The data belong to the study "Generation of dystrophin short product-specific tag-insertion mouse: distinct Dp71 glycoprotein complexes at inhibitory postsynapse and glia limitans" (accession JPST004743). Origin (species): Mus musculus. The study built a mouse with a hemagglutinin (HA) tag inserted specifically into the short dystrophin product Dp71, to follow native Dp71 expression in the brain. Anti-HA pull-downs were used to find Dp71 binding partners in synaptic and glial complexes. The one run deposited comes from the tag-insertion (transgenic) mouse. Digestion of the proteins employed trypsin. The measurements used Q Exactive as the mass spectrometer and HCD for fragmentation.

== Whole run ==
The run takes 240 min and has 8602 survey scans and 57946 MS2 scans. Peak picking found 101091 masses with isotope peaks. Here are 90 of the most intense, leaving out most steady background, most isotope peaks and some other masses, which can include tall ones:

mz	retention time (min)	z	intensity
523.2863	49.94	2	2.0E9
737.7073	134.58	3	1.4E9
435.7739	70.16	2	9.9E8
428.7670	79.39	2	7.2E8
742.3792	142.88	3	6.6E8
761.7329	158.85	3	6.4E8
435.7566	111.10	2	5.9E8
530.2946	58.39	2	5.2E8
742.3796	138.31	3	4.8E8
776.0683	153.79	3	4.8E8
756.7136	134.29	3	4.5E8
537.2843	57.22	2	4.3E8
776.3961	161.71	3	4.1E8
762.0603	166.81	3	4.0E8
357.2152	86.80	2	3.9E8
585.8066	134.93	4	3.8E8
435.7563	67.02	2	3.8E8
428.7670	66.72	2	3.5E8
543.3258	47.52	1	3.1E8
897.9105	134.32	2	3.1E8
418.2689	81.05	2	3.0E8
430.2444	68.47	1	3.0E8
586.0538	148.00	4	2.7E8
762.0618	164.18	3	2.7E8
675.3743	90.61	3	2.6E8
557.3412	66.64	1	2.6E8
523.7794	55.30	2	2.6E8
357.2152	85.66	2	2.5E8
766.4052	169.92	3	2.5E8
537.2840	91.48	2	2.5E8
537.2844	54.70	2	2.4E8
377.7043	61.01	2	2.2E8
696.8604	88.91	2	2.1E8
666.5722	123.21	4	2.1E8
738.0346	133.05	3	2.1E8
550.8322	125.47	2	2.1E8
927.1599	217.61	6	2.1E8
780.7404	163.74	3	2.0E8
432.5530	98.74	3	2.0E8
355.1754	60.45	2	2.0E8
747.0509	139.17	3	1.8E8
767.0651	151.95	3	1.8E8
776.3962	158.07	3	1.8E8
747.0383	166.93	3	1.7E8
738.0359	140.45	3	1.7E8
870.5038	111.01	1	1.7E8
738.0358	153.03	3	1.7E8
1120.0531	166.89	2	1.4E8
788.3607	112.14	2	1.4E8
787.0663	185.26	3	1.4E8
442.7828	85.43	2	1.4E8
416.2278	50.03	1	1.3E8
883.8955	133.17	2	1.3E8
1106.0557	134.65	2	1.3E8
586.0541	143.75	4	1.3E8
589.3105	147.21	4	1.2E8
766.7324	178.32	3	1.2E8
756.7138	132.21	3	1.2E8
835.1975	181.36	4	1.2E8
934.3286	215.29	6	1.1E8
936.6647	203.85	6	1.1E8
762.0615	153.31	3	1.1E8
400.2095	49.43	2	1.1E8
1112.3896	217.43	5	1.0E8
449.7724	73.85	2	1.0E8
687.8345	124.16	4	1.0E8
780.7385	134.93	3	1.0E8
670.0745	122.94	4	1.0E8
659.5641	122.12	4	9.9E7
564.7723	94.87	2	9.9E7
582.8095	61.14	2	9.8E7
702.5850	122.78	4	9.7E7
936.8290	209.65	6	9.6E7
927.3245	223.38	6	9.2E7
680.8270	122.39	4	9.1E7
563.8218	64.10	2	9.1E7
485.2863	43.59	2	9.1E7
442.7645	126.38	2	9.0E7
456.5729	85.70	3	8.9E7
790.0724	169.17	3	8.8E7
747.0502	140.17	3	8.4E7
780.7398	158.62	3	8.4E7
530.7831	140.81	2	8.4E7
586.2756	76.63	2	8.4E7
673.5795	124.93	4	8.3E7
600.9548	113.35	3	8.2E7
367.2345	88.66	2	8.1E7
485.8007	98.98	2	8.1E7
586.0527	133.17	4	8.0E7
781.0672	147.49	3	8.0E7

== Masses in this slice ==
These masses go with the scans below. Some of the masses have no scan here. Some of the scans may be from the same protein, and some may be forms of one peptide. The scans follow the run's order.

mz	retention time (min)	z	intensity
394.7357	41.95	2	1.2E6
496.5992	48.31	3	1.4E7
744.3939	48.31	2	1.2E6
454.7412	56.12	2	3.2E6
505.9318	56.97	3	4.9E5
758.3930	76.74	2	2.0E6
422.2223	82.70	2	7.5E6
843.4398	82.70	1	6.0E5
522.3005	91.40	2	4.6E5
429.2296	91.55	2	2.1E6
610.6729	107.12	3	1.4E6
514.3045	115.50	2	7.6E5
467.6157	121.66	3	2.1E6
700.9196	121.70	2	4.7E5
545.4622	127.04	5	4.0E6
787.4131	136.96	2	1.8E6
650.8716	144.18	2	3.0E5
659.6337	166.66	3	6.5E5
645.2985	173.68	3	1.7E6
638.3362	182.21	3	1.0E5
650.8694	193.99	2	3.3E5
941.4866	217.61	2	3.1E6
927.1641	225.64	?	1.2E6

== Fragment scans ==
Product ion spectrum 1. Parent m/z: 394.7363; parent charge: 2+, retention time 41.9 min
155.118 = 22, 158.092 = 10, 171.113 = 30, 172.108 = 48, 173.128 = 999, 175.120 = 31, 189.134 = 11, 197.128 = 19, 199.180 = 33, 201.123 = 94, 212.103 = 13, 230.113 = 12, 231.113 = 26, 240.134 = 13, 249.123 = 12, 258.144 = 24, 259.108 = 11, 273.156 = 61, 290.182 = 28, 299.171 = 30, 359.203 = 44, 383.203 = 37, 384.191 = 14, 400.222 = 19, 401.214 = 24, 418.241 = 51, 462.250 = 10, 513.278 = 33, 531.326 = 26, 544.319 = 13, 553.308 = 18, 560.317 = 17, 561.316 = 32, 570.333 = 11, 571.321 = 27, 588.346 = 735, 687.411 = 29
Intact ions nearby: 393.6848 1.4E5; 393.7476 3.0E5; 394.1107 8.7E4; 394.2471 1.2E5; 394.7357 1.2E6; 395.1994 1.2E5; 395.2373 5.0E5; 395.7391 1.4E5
Ions assigned: 171.11 (internal-GL); 172.11 (y1-NH3); 173.13 (a2); 189.13 (y1); 201.12 (b2); 212.10 (internal-QT-H2O); 230.11 (internal-QT); 240.13 (b3-H2O); 258.14 (b3); 273.16 (y2-NH3); 290.18 (y2); 299.17 (internal-GLQ); 400.22 (internal-GLQT); 401.21 (y3-NH3); 418.24 (y3); 531.33 (y4); 570.33 (y5-H2O); 571.32 (y5-NH3); 588.35 (y5); 687.41 (y6)
Proposed peptide: TVGLQTR(me)
ID confidence: fairly confident
Protein: Very-long-chain 3-oxoacyl-CoA reductase (Hsd17b12, O70503)

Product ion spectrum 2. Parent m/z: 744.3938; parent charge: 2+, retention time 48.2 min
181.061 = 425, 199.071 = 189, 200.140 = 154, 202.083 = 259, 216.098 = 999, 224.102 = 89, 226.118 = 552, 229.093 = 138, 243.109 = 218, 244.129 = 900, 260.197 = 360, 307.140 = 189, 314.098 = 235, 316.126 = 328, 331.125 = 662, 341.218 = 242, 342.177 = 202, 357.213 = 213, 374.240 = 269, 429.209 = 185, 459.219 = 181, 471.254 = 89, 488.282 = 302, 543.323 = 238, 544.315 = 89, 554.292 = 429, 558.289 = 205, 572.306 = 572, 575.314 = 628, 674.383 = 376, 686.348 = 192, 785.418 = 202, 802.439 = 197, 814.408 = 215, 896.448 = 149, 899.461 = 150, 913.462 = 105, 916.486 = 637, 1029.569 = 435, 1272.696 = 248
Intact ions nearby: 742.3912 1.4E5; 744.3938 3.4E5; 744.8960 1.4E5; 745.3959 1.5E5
Ions assigned: 199.07 (b2-NH3); 202.08 (internal-SN); 216.10 (b2); 229.09 (internal-NN); 243.11 (internal-NQ); 244.13 (internal-DK); 260.20 (y2); 314.10 (b3-NH3); 316.13 (internal-SNN); 331.13 (b3); 342.18 (internal-NQV); 357.21 (y3-NH3); 374.24 (y3); 429.21 (internal-NQVS); 459.22 (b4); 471.25 (y4-NH3); 488.28 (y4); 554.29 (b5-H2O); 558.29 (y5-NH3); 572.31 (b5); 575.31 (y5); 674.38 (y6); 686.35 (b6); 785.42 (y7-NH3); 802.44 (y7); 814.41 (b7); 896.45 (b8-NH3); 899.46 (y8-NH3); 916.49 (y8); 1029.57 (y9); 1272.70 (y11)
Proposed peptide: SQDKLNQVSNNIK
ID confidence: confident
Protein: Very-long-chain 3-oxoacyl-CoA reductase (Hsd17b12, O70503)

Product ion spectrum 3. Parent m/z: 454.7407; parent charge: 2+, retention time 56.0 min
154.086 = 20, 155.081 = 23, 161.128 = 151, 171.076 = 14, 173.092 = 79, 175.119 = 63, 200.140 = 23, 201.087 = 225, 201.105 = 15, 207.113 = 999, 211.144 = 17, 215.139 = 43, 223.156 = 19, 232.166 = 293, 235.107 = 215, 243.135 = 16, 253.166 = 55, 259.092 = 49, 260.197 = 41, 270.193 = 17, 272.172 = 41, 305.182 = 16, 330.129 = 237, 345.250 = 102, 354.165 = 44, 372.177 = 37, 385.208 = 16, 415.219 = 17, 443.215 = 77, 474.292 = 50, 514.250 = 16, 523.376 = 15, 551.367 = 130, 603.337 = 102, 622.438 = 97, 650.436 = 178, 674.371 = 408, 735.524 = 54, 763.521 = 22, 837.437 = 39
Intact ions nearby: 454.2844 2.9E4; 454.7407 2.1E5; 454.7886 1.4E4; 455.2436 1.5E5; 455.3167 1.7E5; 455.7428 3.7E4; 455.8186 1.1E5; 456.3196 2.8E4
Ions assigned: no ion series assigned
Proposed peptide: no peptide assigned

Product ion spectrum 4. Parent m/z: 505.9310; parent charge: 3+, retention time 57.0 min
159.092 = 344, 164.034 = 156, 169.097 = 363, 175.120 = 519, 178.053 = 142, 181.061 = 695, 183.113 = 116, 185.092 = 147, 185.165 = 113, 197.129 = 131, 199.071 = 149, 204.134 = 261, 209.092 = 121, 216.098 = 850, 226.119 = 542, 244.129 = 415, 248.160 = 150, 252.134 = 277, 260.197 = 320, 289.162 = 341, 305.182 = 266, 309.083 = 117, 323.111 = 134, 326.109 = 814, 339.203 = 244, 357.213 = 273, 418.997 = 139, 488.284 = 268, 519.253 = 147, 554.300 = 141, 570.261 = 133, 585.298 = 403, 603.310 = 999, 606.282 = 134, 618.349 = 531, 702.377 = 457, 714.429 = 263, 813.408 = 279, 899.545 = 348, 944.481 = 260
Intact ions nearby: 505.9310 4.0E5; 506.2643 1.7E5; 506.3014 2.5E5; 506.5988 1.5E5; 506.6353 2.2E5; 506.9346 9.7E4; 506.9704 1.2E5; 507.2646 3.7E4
Against scan 2, the neutral mass is about 28.00 Da heavier. Shared peaks include scan 2's b2, y2 and y4. Moved by the same mass: scan 2's y5 to 603.31, y6 to 702.38, y8 to 944.48.
Ions assigned: 199.07 (b2-NH3); 216.10 (b2); 260.20 (y2); 357.21 (y3-NH3); 488.28 (y4); 585.30 (y5-H2O); 603.31 (y5); 702.38 (y6); 813.41 (y7-NH3); 944.48 (y8)
Proposed peptide: SQDKLNQVS(fo)NNIK
ID confidence: fairly confident
Protein: Very-long-chain 3-oxoacyl-CoA reductase (Hsd17b12, O70503)

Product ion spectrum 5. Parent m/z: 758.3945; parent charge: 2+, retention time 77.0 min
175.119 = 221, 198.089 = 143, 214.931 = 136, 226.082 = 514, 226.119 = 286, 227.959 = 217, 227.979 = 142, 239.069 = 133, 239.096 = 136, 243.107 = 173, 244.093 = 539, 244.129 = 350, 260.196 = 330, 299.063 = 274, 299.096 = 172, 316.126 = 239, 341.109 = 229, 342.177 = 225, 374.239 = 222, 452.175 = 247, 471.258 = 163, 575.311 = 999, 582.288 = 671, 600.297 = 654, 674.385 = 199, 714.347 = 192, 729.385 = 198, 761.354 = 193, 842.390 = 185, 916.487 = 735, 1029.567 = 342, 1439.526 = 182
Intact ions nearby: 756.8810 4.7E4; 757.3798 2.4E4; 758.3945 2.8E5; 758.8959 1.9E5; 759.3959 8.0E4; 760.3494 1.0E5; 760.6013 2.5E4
Against scan 2, this peptide measures about 28.00 Da heavier. Recurring here: that scan's y2, y3, y5, y6, y8 and y9. Moved by the same mass: scan 2's b2 to 244.09, b5 to 600.30, b6 to 714.35, b7 to 842.39.
Ions assigned: 226.08 (b2-H2O); 243.11 (internal-NQ); 244.09 (b2); 244.13 (internal-DK); 260.20 (y2); 316.13 (internal-SNN); 341.11 (b3-H2O); 342.18 (internal-NQV); 374.24 (y3); 471.26 (y4-NH3); 575.31 (y5); 582.29 (b5-H2O); 600.30 (b5); 674.39 (y6); 714.35 (b6); 842.39 (b7); 916.49 (y8); 1029.57 (y9)
Proposed peptide: (fo)-SQDKLNQVSNNIK
ID confidence: fairly confident
Protein: Very-long-chain 3-oxoacyl-CoA reductase (Hsd17b12, O70503)

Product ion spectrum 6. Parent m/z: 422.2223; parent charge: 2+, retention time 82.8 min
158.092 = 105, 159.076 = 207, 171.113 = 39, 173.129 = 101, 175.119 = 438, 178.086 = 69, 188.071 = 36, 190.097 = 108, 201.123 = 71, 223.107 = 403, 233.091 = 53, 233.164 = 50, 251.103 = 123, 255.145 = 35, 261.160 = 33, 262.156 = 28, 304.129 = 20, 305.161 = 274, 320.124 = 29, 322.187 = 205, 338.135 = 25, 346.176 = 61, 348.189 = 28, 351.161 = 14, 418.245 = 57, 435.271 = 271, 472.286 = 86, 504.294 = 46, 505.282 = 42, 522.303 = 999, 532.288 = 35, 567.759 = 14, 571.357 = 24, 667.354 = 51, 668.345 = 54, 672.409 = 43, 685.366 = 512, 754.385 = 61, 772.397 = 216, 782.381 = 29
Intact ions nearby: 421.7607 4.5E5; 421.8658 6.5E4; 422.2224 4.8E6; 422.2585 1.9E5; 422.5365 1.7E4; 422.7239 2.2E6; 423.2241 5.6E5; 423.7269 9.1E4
Ions assigned: 158.09 (y1-NH3); 159.08 (b2); 173.13 (internal-SL-CO); 175.12 (y1); 201.12 (internal-SL); 223.11 (internal-SY-CO); 233.09 (internal-SY-H2O); 233.16 (internal-LF-CO); 251.10 (internal-SY); 261.16 (internal-LF); 304.13 (b3-H2O); 305.16 (y2-NH3); 320.12 (internal-SYS-H2O); 322.19 (y2); 338.14 (internal-SYS); 348.19 (internal-SLF); 418.25 (y3-NH3); 435.27 (y3); 504.29 (y4-H2O); 505.28 (y4-NH3); 522.30 (y4); 667.35 (y5-H2O); 668.35 (y5-NH3); 685.37 (y5); 754.39 (y6-H2O); 772.40 (y6)
Proposed peptide: ASYSLFR
ID confidence: confident
Protein: Very-long-chain 3-oxoacyl-CoA reductase (Hsd17b12, O70503)

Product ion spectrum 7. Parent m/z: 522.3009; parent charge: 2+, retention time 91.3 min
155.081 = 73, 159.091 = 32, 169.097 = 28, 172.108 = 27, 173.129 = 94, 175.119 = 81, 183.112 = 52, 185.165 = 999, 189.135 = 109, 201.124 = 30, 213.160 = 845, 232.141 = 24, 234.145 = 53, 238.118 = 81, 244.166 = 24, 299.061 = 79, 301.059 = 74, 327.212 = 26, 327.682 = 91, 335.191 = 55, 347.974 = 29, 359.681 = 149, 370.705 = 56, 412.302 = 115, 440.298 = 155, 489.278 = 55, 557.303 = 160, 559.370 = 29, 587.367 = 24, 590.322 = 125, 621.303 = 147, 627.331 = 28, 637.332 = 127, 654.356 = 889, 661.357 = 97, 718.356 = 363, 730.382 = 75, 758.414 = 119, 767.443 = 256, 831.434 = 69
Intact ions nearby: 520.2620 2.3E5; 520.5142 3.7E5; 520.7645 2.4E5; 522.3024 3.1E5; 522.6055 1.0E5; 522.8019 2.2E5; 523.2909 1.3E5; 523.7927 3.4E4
Ions assigned: 155.08 (internal-PG); 172.11 (y1-NH3); 185.17 (a2); 189.14 (y1); 213.16 (b2); 327.68 (y6-CH4SO^2+); 359.68 (y6^2+); 557.30 (y5-CH4SO); 621.30 (y5); 654.36 (y6-CH4SO); 718.36 (y6); 767.44 (y7-CH4SO); 831.43 (y7)
Proposed peptide: LVLPGM(ox)VER(me)
ID confidence: tentative
Also possible: LVLPGM(ox)VE(me)R (doubtful)
These differ only in where the modification sits.
Protein: Very-long-chain 3-oxoacyl-CoA reductase (Hsd17b12, O70503) (or a close relative)

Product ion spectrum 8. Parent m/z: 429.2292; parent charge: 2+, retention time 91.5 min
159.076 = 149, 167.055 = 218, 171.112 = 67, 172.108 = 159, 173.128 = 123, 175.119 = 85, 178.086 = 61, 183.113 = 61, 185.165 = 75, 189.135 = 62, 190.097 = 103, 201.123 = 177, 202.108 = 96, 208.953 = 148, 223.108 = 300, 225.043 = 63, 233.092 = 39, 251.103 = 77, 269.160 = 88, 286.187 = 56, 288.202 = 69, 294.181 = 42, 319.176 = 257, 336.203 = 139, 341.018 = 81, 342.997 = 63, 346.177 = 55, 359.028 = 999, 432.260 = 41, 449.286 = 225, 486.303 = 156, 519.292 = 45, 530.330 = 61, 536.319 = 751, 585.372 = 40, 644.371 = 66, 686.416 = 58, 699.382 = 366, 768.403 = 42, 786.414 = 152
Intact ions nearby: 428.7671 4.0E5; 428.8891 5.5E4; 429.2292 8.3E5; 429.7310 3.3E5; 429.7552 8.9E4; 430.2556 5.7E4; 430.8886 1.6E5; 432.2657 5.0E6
Compared with scan 6, the neutral mass is about 14.01 Da heavier. Shared peaks include that scan's b2. Moved by the same mass: that scan's y1 to 189.14, y2 to 336.20, y3 to 449.29, y4 to 536.32, y5 to 699.38.
Ions assigned: 159.08 (b2); 172.11 (y1-NH3); 173.13 (internal-SL-CO); 183.11 (internal-SL-H2O); 189.14 (y1); 201.12 (internal-SL); 223.11 (internal-SY-CO); 233.09 (internal-SY-H2O); 251.10 (internal-SY); 319.18 (y2-NH3); 336.20 (y2); 432.26 (y3-NH3); 449.29 (y3); 519.29 (y4-NH3); 536.32 (y4); 699.38 (y5); 768.40 (y6-H2O); 786.41 (y6)
Proposed peptide: ASYSLFR(me)
ID confidence: fairly confident
Protein: Very-long-chain 3-oxoacyl-CoA reductase (Hsd17b12, O70503)

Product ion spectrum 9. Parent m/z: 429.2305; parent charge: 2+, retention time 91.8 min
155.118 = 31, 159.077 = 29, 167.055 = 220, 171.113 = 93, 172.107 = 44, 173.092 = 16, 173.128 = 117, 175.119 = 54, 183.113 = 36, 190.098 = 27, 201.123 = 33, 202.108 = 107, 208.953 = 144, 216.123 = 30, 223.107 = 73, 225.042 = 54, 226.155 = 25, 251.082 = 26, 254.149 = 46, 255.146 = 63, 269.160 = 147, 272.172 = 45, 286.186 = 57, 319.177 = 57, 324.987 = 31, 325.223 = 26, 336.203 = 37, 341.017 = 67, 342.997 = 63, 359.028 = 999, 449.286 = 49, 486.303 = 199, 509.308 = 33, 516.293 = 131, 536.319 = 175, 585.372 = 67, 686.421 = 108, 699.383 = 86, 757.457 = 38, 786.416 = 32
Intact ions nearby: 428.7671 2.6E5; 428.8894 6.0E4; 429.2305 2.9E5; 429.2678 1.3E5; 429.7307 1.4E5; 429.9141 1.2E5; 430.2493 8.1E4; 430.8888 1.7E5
Ions assigned: 159.08 (b2); 172.11 (y1-NH3); 319.18 (y2-NH3); 336.20 (y2); 449.29 (y3); 536.32 (y4); 699.38 (y5); 786.42 (y6)
Proposed peptide: ASYSLFR(me)
ID confidence: doubtful
Protein: Very-long-chain 3-oxoacyl-CoA reductase (Hsd17b12, O70503), if the peptide is right

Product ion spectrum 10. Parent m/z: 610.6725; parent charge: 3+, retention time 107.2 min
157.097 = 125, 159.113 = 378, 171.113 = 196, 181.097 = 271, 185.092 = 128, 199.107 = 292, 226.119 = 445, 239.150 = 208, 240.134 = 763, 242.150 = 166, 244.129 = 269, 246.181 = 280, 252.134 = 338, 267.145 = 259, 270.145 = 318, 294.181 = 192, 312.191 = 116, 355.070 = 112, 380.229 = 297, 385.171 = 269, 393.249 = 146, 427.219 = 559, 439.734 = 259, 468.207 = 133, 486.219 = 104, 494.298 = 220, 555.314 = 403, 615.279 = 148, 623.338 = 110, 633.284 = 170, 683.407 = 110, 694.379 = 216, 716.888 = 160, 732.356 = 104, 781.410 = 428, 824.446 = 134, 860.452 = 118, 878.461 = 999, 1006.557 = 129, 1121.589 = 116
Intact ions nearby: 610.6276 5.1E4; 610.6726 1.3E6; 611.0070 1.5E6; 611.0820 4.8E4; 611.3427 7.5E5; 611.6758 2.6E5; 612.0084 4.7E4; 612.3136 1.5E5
Ions assigned: 157.10 (internal-PS-CO); 171.11 (internal-PT-CO); 181.10 (internal-PT-H2O); 185.09 (internal-PS); 199.11 (internal-PT); 242.15 (a2); 244.13 (internal-DK); 246.18 (y2); 252.13 (b2-H2O); 270.15 (b2); 294.18 (internal-PTL-H2O); 312.19 (internal-PTL); 380.23 (b3-H2O); 385.17 (internal-PSAE); 393.25 (y3); 427.22 (internal-PTLD); 439.73 (y8^2+); 486.22 (internal-PSAET); 494.30 (y4); 555.31 (internal-PTLDK); 623.34 (y5); 633.28 (internal-PSAETF); 694.38 (y6); 716.89 (y13^2+); 781.41 (y7); 824.45 (b7); 860.45 (y8-H2O); 878.46 (y8); 1006.56 (y9); 1121.59 (y10)
Proposed peptide: (fo)-IQKPTLDKPSAETFVK
ID confidence: fairly confident
Protein: Very-long-chain 3-oxoacyl-CoA reductase (Hsd17b12, O70503)

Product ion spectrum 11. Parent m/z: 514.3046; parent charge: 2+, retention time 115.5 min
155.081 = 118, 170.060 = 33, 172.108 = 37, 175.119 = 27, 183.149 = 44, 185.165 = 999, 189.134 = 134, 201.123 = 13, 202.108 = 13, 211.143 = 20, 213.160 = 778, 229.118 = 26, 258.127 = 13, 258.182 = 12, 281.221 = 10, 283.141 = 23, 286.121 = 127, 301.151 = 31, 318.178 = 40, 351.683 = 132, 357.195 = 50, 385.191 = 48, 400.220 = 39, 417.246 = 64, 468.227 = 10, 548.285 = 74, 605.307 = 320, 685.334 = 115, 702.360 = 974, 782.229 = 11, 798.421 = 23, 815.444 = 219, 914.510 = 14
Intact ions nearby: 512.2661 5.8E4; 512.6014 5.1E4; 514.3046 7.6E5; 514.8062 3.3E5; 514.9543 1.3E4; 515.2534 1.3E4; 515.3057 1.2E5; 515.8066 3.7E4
Ions assigned: 155.08 (internal-PG); 172.11 (y1-NH3); 183.15 (internal-LP-CO); 185.17 (a2); 189.13 (y1); 201.12 (internal-VE-CO); 211.14 (internal-LP); 213.16 (b2); 229.12 (internal-VE); 286.12 (internal-PGM); 301.15 (y2-NH3); 318.18 (y2); 351.68 (y6^2+); 385.19 (internal-PGMV); 400.22 (y3-NH3); 417.25 (y3); 548.29 (y4); 605.31 (y5); 685.33 (y6-NH3); 702.36 (y6); 798.42 (y7-NH3); 815.44 (y7); 914.51 (y8)
Proposed peptide: LVLPGMVER(me)
ID confidence: leaning
Also possible: LVLPGMVE(me)R (doubtful)
These differ only in where the modification sits.
Protein: Very-long-chain 3-oxoacyl-CoA reductase (Hsd17b12, O70503) (or a close relative)

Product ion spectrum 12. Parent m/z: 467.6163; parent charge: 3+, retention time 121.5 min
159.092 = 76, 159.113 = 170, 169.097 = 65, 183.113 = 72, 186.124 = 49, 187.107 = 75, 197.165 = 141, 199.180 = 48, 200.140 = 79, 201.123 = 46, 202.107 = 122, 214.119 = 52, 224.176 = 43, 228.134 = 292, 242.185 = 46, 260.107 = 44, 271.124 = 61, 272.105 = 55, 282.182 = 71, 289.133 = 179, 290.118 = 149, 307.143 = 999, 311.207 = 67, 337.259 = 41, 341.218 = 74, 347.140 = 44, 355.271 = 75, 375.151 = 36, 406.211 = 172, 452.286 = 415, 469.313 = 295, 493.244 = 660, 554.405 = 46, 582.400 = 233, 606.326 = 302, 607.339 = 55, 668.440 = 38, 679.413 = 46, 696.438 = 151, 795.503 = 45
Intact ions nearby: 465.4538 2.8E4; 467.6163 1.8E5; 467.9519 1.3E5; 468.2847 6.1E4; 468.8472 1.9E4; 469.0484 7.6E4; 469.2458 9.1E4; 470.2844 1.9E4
Ions assigned: 159.11 (internal-SV-CO); 169.10 (internal-SV-H2O); 183.11 (internal-LS-H2O); 186.12 (internal-NV-CO); 187.11 (internal-SV); 200.14 (internal-IN-CO); 201.12 (internal-LS); 214.12 (internal-NV); 224.18 (b2-H2O); 228.13 (internal-IN); 242.19 (b2); 260.11 (internal-VC(cam)); 289.13 (y2-H2O); 290.12 (y2-NH3); 307.14 (y2); 337.26 (b3-H2O); 341.22 (internal-LIN); 347.14 (internal-SVC(cam)); 355.27 (b3); 406.21 (y3); 452.29 (b4-NH3); 469.31 (b4); 493.24 (y4); 554.41 (a5); 582.40 (b5); 606.33 (y5); 668.44 (a6); 679.41 (b6-NH3); 696.44 (b6); 795.50 (b7)
Proposed peptide: KLININVLSVC(cam)K
ID confidence: confident
Protein: Very-long-chain 3-oxoacyl-CoA reductase (Hsd17b12, O70503)

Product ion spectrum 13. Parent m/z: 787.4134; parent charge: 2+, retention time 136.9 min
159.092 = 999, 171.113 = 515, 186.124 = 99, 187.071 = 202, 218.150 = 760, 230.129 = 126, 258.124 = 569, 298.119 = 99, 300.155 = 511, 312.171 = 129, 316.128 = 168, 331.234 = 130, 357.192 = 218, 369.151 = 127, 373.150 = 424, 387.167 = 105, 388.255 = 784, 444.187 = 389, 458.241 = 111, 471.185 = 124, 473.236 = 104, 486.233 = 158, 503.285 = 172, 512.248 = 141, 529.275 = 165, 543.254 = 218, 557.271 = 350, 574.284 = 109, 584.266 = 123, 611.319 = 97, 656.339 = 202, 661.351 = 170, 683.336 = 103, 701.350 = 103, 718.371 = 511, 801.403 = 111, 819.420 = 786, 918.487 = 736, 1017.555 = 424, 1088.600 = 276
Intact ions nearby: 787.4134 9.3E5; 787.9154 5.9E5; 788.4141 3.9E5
Ions assigned: no ion series assigned
Proposed peptide: no peptide assigned

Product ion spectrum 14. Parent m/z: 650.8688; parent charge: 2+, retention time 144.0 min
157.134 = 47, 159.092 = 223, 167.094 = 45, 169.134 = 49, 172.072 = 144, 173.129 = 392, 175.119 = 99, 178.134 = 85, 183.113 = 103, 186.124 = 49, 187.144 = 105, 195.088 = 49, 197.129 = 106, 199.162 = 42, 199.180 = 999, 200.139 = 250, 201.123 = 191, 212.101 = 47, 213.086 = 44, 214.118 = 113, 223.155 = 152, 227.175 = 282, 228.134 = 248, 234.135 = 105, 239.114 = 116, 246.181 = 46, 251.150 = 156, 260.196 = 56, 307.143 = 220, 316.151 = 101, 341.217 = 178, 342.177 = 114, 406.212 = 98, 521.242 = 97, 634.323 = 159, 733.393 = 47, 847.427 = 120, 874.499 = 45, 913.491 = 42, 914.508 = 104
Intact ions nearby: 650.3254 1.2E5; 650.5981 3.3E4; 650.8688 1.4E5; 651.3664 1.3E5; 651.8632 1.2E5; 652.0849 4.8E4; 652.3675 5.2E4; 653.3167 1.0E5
Ions assigned: 199.18 (a2); 227.18 (b2); 307.14 (y2); 341.22 (b3); 342.18 (internal-NIN); 406.21 (y3); 521.24 (y4); 634.32 (y5); 733.39 (y6); 847.43 (y7)
Proposed peptide: LININVLS(fo)VC(cam)K
ID confidence: fairly confident
Protein: Very-long-chain 3-oxoacyl-CoA reductase (Hsd17b12, O70503)

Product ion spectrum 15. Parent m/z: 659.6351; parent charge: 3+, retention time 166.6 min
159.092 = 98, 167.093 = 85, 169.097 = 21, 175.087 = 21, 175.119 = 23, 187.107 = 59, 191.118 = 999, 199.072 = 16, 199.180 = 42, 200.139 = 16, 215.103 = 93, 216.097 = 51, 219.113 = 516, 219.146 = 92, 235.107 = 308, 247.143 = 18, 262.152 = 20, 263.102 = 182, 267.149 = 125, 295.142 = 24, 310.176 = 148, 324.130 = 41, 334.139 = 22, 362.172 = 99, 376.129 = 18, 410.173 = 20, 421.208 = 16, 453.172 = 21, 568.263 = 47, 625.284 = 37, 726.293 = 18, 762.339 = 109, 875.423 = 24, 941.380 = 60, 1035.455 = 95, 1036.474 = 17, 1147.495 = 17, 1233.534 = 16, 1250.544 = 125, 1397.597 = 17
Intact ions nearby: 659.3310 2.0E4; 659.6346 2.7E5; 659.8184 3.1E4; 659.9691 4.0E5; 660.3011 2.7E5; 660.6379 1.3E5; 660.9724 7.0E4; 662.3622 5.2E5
Ions assigned: 187.11 (internal-VD-CO); 191.12 (a2); 215.10 (internal-VD); 216.10 (internal-SQ); 219.11 (b2); 235.11 (internal-FS); 247.14 (internal-FV); 263.10 (internal-DF); 267.15 (internal-FF-CO); 295.14 (internal-FF); 310.18 (y2); 324.13 (internal-H(cam)E); 362.17 (internal-FVD); 376.13 (internal-SQC(cam)); 410.17 (internal-DFF); 421.21 (y3-H2O); 453.17 (internal-H(cam)EE); 568.26 (y4); 762.34 (y5); 875.42 (y6); 1035.46 (y7); 1250.54 (y9)
Proposed peptide: AFVDFFSQC(cam)LH(cam)EEYK
ID confidence: tentative
Also possible: AFVDFFSQC(cam)LHE(cam)EYK (doubtful)
These differ only in where the modification sits.
Protein: Very-long-chain 3-oxoacyl-CoA reductase (Hsd17b12, O70503), if the peptide is right

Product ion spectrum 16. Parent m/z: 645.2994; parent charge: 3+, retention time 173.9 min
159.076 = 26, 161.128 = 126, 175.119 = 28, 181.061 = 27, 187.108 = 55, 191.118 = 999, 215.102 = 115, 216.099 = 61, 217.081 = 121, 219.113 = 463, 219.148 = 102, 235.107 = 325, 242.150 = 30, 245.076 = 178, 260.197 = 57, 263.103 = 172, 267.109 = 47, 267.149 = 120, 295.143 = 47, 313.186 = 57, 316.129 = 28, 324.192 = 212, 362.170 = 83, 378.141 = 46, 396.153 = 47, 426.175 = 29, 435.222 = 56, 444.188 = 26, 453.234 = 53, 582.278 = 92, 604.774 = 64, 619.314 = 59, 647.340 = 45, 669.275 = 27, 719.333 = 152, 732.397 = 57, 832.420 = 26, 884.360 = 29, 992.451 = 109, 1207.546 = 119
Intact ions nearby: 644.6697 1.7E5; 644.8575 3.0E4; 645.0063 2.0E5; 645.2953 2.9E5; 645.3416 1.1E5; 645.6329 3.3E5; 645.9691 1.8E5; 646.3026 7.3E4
Ions assigned: no ion series assigned
Proposed peptide: not identified

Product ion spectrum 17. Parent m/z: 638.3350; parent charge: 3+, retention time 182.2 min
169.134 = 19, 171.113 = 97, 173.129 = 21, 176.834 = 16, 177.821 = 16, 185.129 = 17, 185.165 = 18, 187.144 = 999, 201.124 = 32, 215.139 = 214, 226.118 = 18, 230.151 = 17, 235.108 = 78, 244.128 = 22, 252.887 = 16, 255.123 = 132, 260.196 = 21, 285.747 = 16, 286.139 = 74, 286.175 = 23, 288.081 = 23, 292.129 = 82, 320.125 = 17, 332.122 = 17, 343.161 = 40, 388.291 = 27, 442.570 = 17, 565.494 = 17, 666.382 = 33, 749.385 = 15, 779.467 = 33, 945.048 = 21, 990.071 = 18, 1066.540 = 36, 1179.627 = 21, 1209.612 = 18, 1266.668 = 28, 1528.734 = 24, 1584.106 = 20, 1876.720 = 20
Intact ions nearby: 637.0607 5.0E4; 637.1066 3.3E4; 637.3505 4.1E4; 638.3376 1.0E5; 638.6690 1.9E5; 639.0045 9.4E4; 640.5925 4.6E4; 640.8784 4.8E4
Ions assigned: 171.11 (internal-AV); 173.13 (internal-SL-CO); 185.13 (internal-IA); 187.14 (a2); 201.12 (internal-SL); 215.14 (b2); 235.11 (internal-FS); 244.13 (internal-DK); 260.20 (y2); 286.14 (internal-D(cam)I); 286.18 (b3); 288.08 (internal-DD(cam)); 388.29 (y3); 666.38 (y5); 779.47 (y6); 1066.54 (y8); 1179.63 (y9); 1266.67 (y10); 1528.73 (y12)
Proposed peptide: TIAVDFSLDD(cam)IYDKIK
ID confidence: tentative
Also possible: TIAVDFSLD(cam)DIYDKIK (doubtful)
These differ only in where the modification sits.
Protein: Very-long-chain 3-oxoacyl-CoA reductase (Hsd17b12, O70503), if the peptide is right

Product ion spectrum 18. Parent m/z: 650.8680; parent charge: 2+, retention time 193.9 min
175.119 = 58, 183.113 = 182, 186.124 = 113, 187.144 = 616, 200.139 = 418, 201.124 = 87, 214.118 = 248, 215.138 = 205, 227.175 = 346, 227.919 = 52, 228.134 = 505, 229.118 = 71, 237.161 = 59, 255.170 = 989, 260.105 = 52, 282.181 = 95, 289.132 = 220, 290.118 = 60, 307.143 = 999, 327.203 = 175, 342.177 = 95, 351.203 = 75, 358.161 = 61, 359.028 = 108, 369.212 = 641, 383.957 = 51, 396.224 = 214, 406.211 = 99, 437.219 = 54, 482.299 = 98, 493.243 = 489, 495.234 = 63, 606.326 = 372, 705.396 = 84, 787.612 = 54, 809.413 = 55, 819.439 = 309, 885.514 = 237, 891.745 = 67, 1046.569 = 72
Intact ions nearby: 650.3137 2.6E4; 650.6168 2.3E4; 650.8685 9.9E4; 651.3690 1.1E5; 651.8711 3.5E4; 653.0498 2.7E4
Against scan 12, this peptide measures about 100.11 Da lighter. The peaks in common include that scan's y2, y3, y4 and y5. Moved by the same mass: scan 12's b3 to 255.17 (b2 here), b4 to 369.21 (b3 here), b5 to 482.30 (b4 here).
Ions assigned: 183.11 (internal-LS-H2O); 186.12 (internal-NV-CO); 200.14 (internal-IN-CO); 201.12 (internal-LS); 214.12 (internal-NV); 227.18 (a2); 228.13 (internal-IN); 237.16 (b2-H2O); 255.17 (b2); 260.11 (internal-VC(cam)); 289.13 (y2-H2O); 290.12 (y2-NH3); 307.14 (y2); 327.20 (internal-INV); 342.18 (internal-NIN); 351.20 (b3-H2O); 369.21 (b3); 406.21 (y3); 482.30 (b4); 493.24 (y4); 606.33 (y5); 705.40 (y6); 819.44 (y7); 1046.57 (y9)
Proposed peptide: (fo)-LININVLSVC(cam)K
ID confidence: fairly confident
Protein: Very-long-chain 3-oxoacyl-CoA reductase (Hsd17b12, O70503)

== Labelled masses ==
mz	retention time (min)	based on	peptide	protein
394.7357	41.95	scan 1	TVGLQTR(me)	Hsd17b12
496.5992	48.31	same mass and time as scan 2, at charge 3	SQDKLNQVSNNIK	Hsd17b12
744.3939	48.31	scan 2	SQDKLNQVSNNIK	Hsd17b12
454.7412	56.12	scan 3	unassigned	-
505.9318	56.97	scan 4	SQDKLNQVS(fo)NNIK	Hsd17b12
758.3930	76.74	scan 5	(fo)-SQDKLNQVSNNIK	Hsd17b12
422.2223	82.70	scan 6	ASYSLFR	Hsd17b12
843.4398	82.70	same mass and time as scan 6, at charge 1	ASYSLFR	Hsd17b12
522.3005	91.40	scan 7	LVLPGM(ox)VER(me) (site uncertain)	Hsd17b12 (or a close relative)
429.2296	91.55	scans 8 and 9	ASYSLFR(me)	Hsd17b12
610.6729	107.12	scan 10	(fo)-IQKPTLDKPSAETFVK	Hsd17b12
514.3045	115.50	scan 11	LVLPGMVER(me) (site uncertain)	Hsd17b12 (or a close relative)
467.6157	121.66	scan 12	KLININVLSVC(cam)K	Hsd17b12
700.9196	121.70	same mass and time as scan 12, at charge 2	KLININVLSVC(cam)K	Hsd17b12
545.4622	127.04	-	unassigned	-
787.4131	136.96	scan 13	unassigned	-
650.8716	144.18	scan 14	LININVLS(fo)VC(cam)K	Hsd17b12
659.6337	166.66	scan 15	AFVDFFSQC(cam)LH(cam)EEYK (uncertain)	Hsd17b12, if the peptide is right
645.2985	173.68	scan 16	unassigned	-
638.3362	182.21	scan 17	TIAVDFSLDD(cam)IYDKIK (only a guess)	Hsd17b12, if the peptide is right
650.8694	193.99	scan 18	(fo)-LININVLSVC(cam)K	Hsd17b12
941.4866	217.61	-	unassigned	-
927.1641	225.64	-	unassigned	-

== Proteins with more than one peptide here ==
- Scans 1, 2, 4, 5, 6, 7, 8, 10, 11, 12, 14 and 18: 7 peptides of Very-long-chain 3-oxoacyl-CoA reductase (Hsd17b12, O70503). These scans cover residues 26-32, 83-95, 156-167, 171-179, 242-257 and 262-268 of its 312 residues. 1 of the peptides could also come from a close relative. Scans 9, 15 and 17 may belong here too.